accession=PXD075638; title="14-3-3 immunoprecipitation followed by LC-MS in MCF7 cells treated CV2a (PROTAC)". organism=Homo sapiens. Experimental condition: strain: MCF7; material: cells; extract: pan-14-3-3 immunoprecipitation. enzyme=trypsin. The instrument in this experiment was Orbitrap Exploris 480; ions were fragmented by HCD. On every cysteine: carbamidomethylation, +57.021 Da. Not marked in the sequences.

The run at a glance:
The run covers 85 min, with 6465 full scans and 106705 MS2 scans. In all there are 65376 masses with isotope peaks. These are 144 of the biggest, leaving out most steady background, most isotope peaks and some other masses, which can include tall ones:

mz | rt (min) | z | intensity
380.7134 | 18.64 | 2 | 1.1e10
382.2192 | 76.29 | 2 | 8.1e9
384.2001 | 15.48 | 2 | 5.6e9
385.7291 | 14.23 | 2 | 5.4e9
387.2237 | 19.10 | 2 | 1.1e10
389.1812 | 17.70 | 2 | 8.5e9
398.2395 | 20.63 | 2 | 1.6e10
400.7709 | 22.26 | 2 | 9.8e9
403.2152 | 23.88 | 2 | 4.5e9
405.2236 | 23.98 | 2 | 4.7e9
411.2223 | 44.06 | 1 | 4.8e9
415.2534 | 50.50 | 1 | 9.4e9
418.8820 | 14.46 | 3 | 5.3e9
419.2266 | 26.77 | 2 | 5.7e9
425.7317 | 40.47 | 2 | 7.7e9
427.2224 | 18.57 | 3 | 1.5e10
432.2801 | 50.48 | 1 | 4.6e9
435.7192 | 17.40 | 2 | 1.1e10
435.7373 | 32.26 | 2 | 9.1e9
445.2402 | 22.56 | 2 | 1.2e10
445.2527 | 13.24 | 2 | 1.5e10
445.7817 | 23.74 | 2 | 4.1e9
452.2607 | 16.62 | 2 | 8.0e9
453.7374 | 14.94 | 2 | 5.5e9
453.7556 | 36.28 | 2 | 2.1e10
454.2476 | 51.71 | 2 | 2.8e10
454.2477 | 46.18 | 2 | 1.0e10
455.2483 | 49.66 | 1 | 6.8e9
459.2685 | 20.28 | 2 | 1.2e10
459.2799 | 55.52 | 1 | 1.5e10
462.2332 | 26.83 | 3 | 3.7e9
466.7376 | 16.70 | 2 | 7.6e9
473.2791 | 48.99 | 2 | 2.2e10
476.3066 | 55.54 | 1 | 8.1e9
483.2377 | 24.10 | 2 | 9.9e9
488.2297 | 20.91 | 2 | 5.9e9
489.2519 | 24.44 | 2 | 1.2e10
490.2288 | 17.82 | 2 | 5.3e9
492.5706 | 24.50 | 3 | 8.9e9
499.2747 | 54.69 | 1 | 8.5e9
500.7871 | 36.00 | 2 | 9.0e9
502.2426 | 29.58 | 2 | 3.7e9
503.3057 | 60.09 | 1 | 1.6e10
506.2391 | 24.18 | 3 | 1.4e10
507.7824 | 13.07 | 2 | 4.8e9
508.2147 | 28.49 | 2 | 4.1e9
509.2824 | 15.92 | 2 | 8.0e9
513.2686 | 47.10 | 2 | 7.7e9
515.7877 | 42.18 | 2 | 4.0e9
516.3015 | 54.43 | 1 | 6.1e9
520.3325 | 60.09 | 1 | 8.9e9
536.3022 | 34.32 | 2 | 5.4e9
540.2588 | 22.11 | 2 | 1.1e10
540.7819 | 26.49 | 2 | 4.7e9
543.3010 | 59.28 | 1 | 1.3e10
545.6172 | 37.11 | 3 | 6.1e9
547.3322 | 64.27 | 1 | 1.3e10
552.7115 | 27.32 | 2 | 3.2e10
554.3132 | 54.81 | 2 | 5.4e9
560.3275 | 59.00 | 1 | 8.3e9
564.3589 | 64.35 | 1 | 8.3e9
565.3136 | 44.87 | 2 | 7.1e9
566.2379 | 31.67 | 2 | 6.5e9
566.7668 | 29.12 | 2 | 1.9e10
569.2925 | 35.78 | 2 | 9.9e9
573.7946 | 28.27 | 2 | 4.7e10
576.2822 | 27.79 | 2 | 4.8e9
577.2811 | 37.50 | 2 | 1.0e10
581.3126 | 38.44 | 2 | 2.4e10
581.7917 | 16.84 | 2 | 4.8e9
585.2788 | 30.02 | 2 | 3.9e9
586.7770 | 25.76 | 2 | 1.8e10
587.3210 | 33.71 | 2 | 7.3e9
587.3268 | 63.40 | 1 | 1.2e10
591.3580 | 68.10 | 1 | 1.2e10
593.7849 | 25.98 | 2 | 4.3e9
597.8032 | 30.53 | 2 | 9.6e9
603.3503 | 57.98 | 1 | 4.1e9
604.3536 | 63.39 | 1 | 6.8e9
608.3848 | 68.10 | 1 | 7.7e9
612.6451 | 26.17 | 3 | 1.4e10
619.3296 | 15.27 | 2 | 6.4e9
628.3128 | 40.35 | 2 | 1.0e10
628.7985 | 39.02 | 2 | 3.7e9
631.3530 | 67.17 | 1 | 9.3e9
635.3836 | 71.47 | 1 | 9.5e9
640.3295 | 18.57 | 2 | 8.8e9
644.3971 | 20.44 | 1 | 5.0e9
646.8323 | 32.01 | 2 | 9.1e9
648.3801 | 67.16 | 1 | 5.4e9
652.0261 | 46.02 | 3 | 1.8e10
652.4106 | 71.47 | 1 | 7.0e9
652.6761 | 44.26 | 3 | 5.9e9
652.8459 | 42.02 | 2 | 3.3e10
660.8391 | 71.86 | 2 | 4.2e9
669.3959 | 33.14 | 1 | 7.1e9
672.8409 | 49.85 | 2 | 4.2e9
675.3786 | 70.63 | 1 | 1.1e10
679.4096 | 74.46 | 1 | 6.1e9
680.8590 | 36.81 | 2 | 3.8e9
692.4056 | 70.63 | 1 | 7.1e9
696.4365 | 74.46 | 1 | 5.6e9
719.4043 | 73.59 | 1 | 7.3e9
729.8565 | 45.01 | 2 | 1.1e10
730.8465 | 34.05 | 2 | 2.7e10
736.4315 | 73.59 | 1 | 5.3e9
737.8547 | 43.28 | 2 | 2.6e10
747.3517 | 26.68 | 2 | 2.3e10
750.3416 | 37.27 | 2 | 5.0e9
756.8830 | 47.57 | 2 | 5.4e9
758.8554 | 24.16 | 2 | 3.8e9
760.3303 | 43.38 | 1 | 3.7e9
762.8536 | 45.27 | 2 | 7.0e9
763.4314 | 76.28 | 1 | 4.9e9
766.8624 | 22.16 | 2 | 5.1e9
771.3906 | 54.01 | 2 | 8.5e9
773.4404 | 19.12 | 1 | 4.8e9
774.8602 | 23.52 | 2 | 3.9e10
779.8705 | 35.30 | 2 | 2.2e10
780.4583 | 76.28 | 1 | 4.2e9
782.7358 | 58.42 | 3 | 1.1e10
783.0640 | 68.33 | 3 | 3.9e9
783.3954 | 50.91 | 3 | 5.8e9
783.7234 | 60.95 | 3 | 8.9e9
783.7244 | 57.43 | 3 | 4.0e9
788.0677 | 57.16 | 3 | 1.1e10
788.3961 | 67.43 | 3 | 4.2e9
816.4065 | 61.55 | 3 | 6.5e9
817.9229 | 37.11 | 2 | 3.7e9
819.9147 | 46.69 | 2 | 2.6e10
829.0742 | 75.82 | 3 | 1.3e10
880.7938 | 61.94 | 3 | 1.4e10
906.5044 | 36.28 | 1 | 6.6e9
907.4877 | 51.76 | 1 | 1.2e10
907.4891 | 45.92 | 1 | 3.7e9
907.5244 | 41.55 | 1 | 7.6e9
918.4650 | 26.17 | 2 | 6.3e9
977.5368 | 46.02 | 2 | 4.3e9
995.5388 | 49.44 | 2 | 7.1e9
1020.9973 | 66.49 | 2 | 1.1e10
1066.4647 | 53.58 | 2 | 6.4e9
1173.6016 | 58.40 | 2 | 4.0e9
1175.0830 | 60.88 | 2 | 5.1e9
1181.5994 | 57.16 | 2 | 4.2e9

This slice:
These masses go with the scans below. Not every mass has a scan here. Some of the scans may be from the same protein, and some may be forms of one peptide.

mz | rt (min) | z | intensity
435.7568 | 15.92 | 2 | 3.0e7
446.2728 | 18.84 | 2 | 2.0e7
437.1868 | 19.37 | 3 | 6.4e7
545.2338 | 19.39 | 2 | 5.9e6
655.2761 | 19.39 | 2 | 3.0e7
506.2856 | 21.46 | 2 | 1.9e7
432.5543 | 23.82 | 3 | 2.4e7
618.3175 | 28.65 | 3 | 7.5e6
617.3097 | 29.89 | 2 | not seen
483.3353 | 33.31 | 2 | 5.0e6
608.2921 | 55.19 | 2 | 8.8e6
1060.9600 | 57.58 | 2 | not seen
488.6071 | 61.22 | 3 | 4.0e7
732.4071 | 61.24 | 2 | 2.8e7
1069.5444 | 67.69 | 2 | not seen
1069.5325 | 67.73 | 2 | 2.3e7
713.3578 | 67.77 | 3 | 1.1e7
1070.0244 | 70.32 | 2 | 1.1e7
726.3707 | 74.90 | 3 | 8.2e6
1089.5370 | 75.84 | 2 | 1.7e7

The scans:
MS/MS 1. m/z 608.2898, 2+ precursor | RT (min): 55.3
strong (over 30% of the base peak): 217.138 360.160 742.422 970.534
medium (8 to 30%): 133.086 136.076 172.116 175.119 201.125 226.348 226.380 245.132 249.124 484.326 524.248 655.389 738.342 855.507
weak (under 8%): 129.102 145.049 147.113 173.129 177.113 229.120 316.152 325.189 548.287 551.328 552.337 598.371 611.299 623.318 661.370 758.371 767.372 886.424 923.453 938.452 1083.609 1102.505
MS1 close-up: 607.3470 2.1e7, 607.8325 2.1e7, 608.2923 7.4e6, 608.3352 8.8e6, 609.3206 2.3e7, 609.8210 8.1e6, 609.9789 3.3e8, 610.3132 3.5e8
Peptide: ISEQFSAMFR
Confidence in the match: high
Source protein: Tubulin beta-6 chain (TUBB6, Q9BUF5)
Marked peaks: 173.129 a2; 175.119 y1; 201.125 b2; 611.299 y5; 758.371 y6; 886.424 y7; 1102.505 y9
Another precursor seems to contribute: MIDLSGNPVLR, charge 2, m/z 607.83; its peaks: 245.132 b2; 360.160 b3; 484.326 y4; 598.371 y5; 655.389 y6; 742.422 y7; 855.507 y8; 970.534 y9

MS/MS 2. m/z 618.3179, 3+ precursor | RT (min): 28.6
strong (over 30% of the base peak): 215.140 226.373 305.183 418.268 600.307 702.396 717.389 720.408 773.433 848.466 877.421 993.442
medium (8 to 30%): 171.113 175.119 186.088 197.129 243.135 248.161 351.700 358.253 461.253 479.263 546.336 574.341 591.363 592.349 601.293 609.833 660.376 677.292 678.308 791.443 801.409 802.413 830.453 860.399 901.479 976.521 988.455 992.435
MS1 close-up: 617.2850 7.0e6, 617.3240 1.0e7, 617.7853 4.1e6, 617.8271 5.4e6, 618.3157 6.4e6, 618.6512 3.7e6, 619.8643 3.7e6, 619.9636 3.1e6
Peptide: EIVHIQAGQCGNQIGTK
Confidence in the match: very high
Source protein: Tubulin beta-6 chain (TUBB6, Q9BUF5)
Marked peaks: 171.113 int IG; 186.088 int GQ; 215.140 a2; 243.135 b2; 248.161 y2; 305.183 y3; 351.700 b6-H2O(2+); 418.268 y4; 461.253 b4-H2O; 479.263 b4; 574.341 b5-H2O; 592.349 b5; 660.376 y6; 702.396 b6-H2O; 717.389 y7; 720.408 b6; 773.433 b7-H2O; 791.443 b7; 830.453 b8-H2O; 848.466 b8; 860.399 y8-NH3; 877.421 y8; 976.521 b9; 988.455 y9-NH3

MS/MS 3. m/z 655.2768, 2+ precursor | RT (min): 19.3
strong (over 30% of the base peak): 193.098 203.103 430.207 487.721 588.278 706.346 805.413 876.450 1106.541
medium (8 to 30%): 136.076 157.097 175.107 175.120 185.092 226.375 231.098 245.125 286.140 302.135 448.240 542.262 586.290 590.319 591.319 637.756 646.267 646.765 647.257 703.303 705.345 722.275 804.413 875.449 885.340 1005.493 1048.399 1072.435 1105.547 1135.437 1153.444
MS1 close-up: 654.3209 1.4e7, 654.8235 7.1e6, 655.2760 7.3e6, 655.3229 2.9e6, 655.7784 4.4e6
Peptide: GYDDRDYYSR
Confidence in the match: very high
Source protein: Transformer-2 protein homolog beta (TRA2B, P62995)
Marked peaks: 136.076 imm(Y); 175.120 y1; 193.098 a2; 245.125 y2-NH3; 430.207 y6(2+); 487.721 y7(2+); 588.278 y4; 646.267 p-H2O(2+); 646.765 p-NH3(2+); 703.303 y5; 722.275 b6; 885.340 b7; 1048.399 b8; 1072.435 y8-NH3; 1135.437 b9

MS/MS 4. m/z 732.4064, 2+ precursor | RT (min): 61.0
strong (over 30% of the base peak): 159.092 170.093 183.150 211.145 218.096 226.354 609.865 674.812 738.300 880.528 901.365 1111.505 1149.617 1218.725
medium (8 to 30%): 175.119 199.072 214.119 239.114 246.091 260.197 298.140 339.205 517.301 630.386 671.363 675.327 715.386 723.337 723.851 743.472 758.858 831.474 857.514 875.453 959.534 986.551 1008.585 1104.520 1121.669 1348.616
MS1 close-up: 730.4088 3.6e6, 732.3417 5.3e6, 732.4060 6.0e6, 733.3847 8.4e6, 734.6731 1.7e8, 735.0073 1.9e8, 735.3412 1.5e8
Peptide: NMPLQHLLEQIK
Confidence in the match: very high
Source protein: Desmoplakin (DSP, P15924)
Marked peaks: 218.096 a2; 246.091 b2; 260.197 y2; 339.205 int PLQ; 517.301 y4; 609.865 y10(2+); 630.386 y5; 743.472 y6; 880.528 y7; 1008.585 y8; 1121.669 y9; 1218.725 y10

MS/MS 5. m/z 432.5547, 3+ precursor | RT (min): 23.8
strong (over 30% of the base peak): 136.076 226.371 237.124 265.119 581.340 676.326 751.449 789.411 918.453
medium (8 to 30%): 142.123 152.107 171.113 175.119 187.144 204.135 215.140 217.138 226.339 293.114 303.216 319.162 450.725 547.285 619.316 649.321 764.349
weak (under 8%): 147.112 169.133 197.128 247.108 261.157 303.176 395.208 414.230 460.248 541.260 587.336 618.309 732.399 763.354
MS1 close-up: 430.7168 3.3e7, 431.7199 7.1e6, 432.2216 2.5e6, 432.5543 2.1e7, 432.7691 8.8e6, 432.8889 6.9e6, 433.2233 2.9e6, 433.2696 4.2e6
Peptide: LTYEIEDEKR
Confidence in the match: very high
Source protein: Desmoplakin (DSP, P15924)
Marked peaks: 136.076 imm(Y); 175.119 y1; 187.144 a2; 197.128 b2-H2O; 215.140 b2; 303.216 y2; 395.208 y6(2+); 450.725 y7-H2O(2+); 541.260 y8(2+); 547.285 y4; 676.326 y5; 789.411 y6; 918.453 y7

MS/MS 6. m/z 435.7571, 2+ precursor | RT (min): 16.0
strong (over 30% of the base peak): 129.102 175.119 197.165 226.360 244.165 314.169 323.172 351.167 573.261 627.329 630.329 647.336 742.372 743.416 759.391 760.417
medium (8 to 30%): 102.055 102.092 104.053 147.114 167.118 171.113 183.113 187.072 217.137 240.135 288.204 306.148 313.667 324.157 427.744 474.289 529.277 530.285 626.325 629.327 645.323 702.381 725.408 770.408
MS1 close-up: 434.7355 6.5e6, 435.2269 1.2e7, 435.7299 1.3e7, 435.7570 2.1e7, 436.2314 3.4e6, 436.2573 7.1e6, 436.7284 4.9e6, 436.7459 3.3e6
Peptide: KAPATSAPK
Confidence in the match: high
Source protein: Nascent polypeptide-associated complex subunit alpha, muscle-specific form (NACA, E9PAV3)
Marked peaks: 129.102 y1-H2O; 147.114 y1; 183.113 b2-NH3; 244.165 y2

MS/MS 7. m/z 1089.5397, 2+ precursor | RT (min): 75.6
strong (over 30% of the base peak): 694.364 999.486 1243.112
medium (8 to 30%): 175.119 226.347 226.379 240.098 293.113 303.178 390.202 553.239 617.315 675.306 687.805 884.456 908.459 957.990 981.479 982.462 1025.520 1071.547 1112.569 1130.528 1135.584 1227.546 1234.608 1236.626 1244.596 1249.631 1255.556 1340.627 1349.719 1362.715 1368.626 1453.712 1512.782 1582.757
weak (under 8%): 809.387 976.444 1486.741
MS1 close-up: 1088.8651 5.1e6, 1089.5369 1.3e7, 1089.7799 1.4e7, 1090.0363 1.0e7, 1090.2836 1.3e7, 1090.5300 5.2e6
Peptide: FLEFQ(deam)YLTGGLVDPEVHGR
Confidence in the match: low
Lower-ranked matches: FLEFQYLTGGLVDPEVHGR with an M+1 precursor, very low
Source protein: Desmoplakin (DSP, P15924)
Marked peaks for the first candidate: 175.119 y1; 390.202 b3; 694.364 y6; 809.387 y7; 908.459 y8; 1135.584 y11; 1236.626 y12; 1349.719 y13; 1512.782 y14

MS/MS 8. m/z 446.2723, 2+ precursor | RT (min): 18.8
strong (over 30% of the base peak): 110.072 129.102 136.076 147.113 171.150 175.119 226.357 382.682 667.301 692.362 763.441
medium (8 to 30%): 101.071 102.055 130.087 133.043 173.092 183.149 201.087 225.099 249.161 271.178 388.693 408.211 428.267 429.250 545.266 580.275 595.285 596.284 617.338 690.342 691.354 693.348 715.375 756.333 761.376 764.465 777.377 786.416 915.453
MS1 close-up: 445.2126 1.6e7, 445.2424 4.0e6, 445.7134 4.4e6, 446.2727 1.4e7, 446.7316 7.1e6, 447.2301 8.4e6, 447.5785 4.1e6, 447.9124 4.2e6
Peptide: KSLLATMK
Confidence in the match: high
Source protein: Desmoplakin (DSP, P15924)
Marked peaks: 129.102 y1-H2O; 130.087 y1-NH3; 147.113 y1; 763.441 y7
Another precursor seems to contribute: IKEQCPLEAGLHSSSK, charge 4, m/z 446.73; its peaks: 408.211 y4; 545.266 y5; 715.375 y7; 786.416 y8; 915.453 y9

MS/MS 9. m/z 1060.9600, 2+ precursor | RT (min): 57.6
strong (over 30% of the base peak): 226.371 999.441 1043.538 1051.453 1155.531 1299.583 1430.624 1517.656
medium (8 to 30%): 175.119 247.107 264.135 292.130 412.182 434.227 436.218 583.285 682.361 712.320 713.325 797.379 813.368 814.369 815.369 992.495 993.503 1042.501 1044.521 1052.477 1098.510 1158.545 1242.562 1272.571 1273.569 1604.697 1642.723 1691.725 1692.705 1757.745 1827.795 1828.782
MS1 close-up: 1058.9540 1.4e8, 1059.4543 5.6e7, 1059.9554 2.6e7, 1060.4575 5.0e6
Peptide: N(deam)GVGTSSSMGSGVSDDVFSSSR
Confidence in the match: high
Lower-ranked matches: NGVGTSSSMGSGVSDDVFSSSR with an M+1 precursor, very low
Source protein: Desmoplakin (DSP, P15924)
Marked peaks for the first candidate: 175.119 y1; 412.182 b5-H2O; 436.218 y4; 583.285 y5; 797.379 y7; 999.441 y9; 1098.510 y10; 1155.531 y11; 1242.562 y12; 1299.583 y13; 1430.624 y14; 1517.656 y15; 1604.697 y16; 1691.725 y17

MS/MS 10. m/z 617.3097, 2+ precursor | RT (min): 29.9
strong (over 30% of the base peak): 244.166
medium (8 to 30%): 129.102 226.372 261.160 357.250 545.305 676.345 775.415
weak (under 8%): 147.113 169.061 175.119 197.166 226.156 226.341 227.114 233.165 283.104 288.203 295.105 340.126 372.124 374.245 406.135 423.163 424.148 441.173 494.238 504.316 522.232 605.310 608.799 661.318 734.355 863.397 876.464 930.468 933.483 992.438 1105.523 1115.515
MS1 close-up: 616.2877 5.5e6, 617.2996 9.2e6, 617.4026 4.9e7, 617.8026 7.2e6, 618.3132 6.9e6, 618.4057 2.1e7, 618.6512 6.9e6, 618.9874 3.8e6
Peptide: KLEEELEGMR
Confidence in the match: high
Source protein: Desmoplakin (DSP, P15924)
Marked peaks: 175.119 y1; 605.310 y5; 608.799 p-NH3(2+); 734.355 y6; 863.397 y7; 992.438 y8; 1105.523 y9

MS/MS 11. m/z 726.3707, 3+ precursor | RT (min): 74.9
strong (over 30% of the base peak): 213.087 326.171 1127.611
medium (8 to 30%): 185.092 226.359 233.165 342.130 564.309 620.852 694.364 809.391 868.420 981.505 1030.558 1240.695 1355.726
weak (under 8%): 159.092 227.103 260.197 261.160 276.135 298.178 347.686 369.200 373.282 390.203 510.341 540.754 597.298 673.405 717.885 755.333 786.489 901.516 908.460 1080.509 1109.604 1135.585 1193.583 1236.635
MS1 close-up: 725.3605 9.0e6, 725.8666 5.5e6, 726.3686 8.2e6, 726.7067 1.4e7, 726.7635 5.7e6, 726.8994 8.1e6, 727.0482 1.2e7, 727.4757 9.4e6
Peptide: FLEFQYLTGGLVDPEVHGR
Confidence in the match: high
Source protein: Desmoplakin (DSP, P15924)
Marked peaks: 233.165 a2; 261.160 b2; 347.686 y6(2+); 369.200 y3; 390.203 b3; 694.364 y6; 809.391 y7; 908.460 y8; 1135.585 y11; 1236.635 y12

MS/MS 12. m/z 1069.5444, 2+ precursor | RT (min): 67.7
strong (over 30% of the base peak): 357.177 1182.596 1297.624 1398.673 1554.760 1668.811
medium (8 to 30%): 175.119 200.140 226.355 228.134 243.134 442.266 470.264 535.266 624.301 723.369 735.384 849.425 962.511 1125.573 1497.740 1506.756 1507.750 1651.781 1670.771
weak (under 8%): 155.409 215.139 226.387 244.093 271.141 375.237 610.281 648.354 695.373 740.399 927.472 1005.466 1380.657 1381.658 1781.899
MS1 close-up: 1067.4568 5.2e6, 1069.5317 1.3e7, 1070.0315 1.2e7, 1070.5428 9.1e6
Peptide: LENINGVTDGYLNSLCTVR
Confidence in the match: high
Source protein: Desmoplakin (DSP, P15924)
Marked peaks: 175.119 y1; 200.140 int NI-CO; 215.139 a2; 228.134 int NI; 243.134 b2; 244.093 int EN; 271.141 int NGV; 357.177 b3; 375.237 y3; 442.266 a4; 470.264 b4; 535.266 y4; 624.301 b6-NH3; 648.354 y5; 723.369 b7-NH3; 735.384 y6; 740.399 b7; 849.425 y7; 962.511 y8; 1125.573 y9; 1182.596 y10; 1297.624 y11; 1380.657 y12-H2O; 1381.658 y12-H2O+i; 1398.673 y12; 1497.740 y13; 1554.760 y14; 1651.781 y15-NH3; 1668.811 y15; 1781.899 y16

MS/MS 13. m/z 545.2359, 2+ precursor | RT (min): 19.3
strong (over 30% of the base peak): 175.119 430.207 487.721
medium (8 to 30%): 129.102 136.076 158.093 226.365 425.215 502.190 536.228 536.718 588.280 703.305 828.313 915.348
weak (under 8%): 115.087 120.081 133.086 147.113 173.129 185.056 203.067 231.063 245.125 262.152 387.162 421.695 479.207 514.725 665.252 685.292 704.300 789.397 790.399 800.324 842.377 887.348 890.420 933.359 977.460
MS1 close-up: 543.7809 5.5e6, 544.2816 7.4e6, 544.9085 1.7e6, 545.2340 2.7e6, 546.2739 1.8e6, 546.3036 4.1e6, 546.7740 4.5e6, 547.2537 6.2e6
Against scan 3, this peptide measures about 220.08 Da lighter. The two peak together, so the shorter may have broken off the longer in the ion source. Shared peaks include scan 3's y1, y4, y5, y6(2+) and y7(2+). Moved by the same mass: that scan's b6 to 502.190 (b4 here), b7 to 665.252 (b5 here), b8 to 828.313 (b6 here), b9 to 915.348 (b7 here).
Peptide: DDRDYYSR
Confidence in the match: very high
Source protein: Transformer-2 protein homolog beta (TRA2B, P62995)
Marked peaks: 136.076 imm(Y); 158.093 y1-NH3; 175.119 y1; 203.067 a2; 231.063 b2; 245.125 y2-NH3; 262.152 y2; 387.162 b3; 421.695 y6-NH3(2+); 425.215 y3; 430.207 y6(2+); 479.207 y7-NH3(2+); 487.721 y7(2+); 502.190 b4; 536.228 p-H2O(2+); 536.718 p-NH3(2+); 588.280 y4; 665.252 b5; 685.292 y5-H2O; 703.305 y5; 800.324 a6; 828.313 b6; 842.377 y6-NH3; 887.348 a7; 915.348 b7

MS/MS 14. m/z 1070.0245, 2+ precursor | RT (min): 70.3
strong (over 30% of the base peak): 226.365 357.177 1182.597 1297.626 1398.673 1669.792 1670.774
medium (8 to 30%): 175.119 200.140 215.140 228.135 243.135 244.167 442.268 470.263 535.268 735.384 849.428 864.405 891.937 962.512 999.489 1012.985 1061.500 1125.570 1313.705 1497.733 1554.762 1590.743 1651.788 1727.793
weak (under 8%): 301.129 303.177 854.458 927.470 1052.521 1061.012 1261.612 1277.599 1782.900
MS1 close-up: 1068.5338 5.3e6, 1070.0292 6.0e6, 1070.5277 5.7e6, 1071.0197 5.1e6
Relative to scan 12, the neutral mass is about 0.96 Da heavier. The peaks in common include scan 12's y7, y8, y9, y10, y11, y12, y13 and y14. Moved by the same mass: scan 12's y15 to 1669.792.
Peptide: LENIN(deam)GVTDGYLNSLCTVR
Confidence in the match: very high
Source protein: Desmoplakin (DSP, P15924)
Marked peaks: 175.119 y1; 200.140 int NI-CO; 215.140 a2; 228.135 int NI; 243.135 b2; 357.177 b3; 442.268 a4; 470.263 b4; 535.268 y4; 735.384 y6; 849.428 y7; 891.937 y16(2+); 962.512 y8; 1061.012 p-H2O(2+); 1125.570 y9; 1182.597 y10; 1297.626 y11; 1398.673 y12; 1497.733 y13; 1554.762 y14; 1651.788 y15-H2O; 1669.792 y15

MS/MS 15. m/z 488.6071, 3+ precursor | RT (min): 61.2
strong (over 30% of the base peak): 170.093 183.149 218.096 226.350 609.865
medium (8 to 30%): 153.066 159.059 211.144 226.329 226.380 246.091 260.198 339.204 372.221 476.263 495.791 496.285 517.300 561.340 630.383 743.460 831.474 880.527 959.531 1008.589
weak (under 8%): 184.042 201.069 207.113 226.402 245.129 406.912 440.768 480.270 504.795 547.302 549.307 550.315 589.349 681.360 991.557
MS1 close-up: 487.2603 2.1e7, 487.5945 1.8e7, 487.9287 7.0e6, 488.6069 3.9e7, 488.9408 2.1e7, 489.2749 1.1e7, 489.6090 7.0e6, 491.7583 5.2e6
The same neutral mass as scan 4, in a different charge state and at about the same time. Recurring here: scan 4's b2, y2, y4, y5, y7, y8 and y10(2+).
Peptide: NMPLQHLLEQIK
Confidence in the match: very high
Source protein: Desmoplakin (DSP, P15924)
Marked peaks: 183.149 int PL-CO; 211.144 int PL; 218.096 a2; 246.091 b2; 260.198 y2; 339.204 int PLQ; 406.912 y10(3+); 440.768 y7(2+); 476.263 int PLQH; 495.791 y8-H2O(2+); 496.285 y8-NH3(2+); 504.795 y8(2+); 517.300 y4; 561.340 y9(2+); 589.349 int PLQHL; 609.865 y10(2+); 630.383 y5; 880.527 y7; 991.557 y8-NH3; 1008.589 y8

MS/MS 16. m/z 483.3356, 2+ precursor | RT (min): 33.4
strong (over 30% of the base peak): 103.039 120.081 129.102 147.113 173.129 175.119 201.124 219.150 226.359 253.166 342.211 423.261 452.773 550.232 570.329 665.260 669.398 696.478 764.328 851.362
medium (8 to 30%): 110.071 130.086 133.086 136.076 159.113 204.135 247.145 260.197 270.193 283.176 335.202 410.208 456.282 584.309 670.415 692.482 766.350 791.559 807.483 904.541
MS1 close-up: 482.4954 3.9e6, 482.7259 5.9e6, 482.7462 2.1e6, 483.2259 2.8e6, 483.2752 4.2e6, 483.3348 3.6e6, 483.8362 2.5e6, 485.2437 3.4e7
Peptide: LRPLLVVR
Confidence in the match: low
Source protein: Glutaminyl-peptide cyclotransferase-like protein (QPCTL, Q9NXS2), if the peptide is right
Marked peaks: 175.119 y1; 253.166 b2-NH3; 270.193 b2; 692.482 b6; 696.478 y6; 791.559 b7

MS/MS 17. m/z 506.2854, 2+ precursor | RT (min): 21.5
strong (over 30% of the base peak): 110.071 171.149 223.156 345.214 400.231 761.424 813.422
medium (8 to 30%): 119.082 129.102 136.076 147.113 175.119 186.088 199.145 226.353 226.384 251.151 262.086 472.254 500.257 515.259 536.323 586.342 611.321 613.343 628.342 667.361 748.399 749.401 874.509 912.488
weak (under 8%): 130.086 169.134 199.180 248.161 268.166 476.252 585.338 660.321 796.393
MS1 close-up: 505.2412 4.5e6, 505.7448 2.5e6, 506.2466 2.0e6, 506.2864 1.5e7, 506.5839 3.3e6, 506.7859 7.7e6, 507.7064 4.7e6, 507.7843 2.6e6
Peptide: VVGQLDPQR
Confidence in the match: very high
Source protein: Glutaminyl-peptide cyclotransferase-like protein (QPCTL, Q9NXS2)
Marked peaks: 171.149 a2; 175.119 y1; 186.088 int GQ; 199.145 b2; 400.231 y3; 515.259 y4; 611.321 y5-NH3; 628.342 y5; 796.393 y7-NH3; 813.422 y7; 912.488 y8

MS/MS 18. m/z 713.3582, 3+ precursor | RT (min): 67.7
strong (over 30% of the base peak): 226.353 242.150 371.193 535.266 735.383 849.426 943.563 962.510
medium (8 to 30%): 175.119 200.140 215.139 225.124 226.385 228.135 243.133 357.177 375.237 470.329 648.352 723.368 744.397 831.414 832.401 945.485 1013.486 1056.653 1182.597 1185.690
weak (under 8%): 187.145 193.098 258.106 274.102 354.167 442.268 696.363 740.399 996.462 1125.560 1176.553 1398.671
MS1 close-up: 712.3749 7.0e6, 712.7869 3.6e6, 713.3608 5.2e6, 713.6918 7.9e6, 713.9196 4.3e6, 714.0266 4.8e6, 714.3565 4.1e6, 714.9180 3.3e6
The same neutral mass as scan 12, at another charge and at about the same time. Shared peaks include scan 12's y3, y4, y5, y6, y7, y8, y10 and y12.
Peptide: LENINGVTDGYLNSLCTVR
Confidence in the match: very high
Source protein: Desmoplakin (DSP, P15924)
Marked peaks: 175.119 y1; 200.140 int NI-CO; 215.139 a2; 225.124 b2-H2O; 228.135 int NI; 243.133 b2; 274.102 int TDG; 357.177 b3; 375.237 y3; 535.266 y4; 648.352 y5; 723.368 b7-NH3; 735.383 y6; 740.399 b7; 831.414 y7-H2O; 832.401 y7-NH3; 849.426 y7; 945.485 y8-NH3; 962.510 y8; 996.462 b10-NH3; 1013.486 b10; 1176.553 b11; 1182.597 y10; 1398.671 y12

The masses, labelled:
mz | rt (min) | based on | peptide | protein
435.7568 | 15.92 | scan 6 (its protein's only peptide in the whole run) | KAPATSAPK | NACA (rests on one peptide)
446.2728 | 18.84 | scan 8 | KSLLATMK | DSP
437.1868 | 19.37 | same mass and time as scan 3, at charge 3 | GYDDRDYYSR | TRA2B
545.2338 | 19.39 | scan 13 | DDRDYYSR | TRA2B
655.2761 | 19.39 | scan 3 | GYDDRDYYSR | TRA2B
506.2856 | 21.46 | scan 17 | VVGQLDPQR | QPCTL
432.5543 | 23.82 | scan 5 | LTYEIEDEKR | DSP
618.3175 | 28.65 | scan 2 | EIVHIQAGQCGNQIGTK | TUBB6
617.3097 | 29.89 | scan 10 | KLEEELEGMR | DSP
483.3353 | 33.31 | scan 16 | LRPLLVVR (only a guess) | QPCTL, if the peptide is right
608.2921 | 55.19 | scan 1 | ISEQFSAMFR | TUBB6
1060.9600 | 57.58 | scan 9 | N(deam)GVGTSSSMGSGVSDDVFSSSR | DSP
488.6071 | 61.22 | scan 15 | NMPLQHLLEQIK | DSP
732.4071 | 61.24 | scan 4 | NMPLQHLLEQIK | DSP
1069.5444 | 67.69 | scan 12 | LENINGVTDGYLNSLCTVR | DSP
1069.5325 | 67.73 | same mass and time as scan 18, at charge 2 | LENINGVTDGYLNSLCTVR | DSP
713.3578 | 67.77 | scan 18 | LENINGVTDGYLNSLCTVR | DSP
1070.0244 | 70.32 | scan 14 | LENIN(deam)GVTDGYLNSLCTVR | DSP
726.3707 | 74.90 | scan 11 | FLEFQYLTGGLVDPEVHGR | DSP
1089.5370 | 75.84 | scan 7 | FLEFQ(deam)YLTGGLVDPEVHGR (uncertain) | DSP

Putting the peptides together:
- Scans 1 and 2: 2 peptides of Tubulin beta-6 chain (TUBB6, Q9BUF5). These scans cover residues 3-19 and 381-390 of its 446 residues.
- Scans 3 and 13: 2 peptides of Transformer-2 protein homolog beta (TRA2B, P62995). These scans cover residues 229-238 of its 288 residues.
- Scans 4, 5, 7, 8, 9, 10, 11, 12, 14, 15 and 18: 7 peptides of Desmoplakin (DSP, P15924). These scans cover residues 408-419, 753-771, 822-829, 1114-1123, 1593-1602, 2565-2586 and 2726-2744 of its 2871 residues.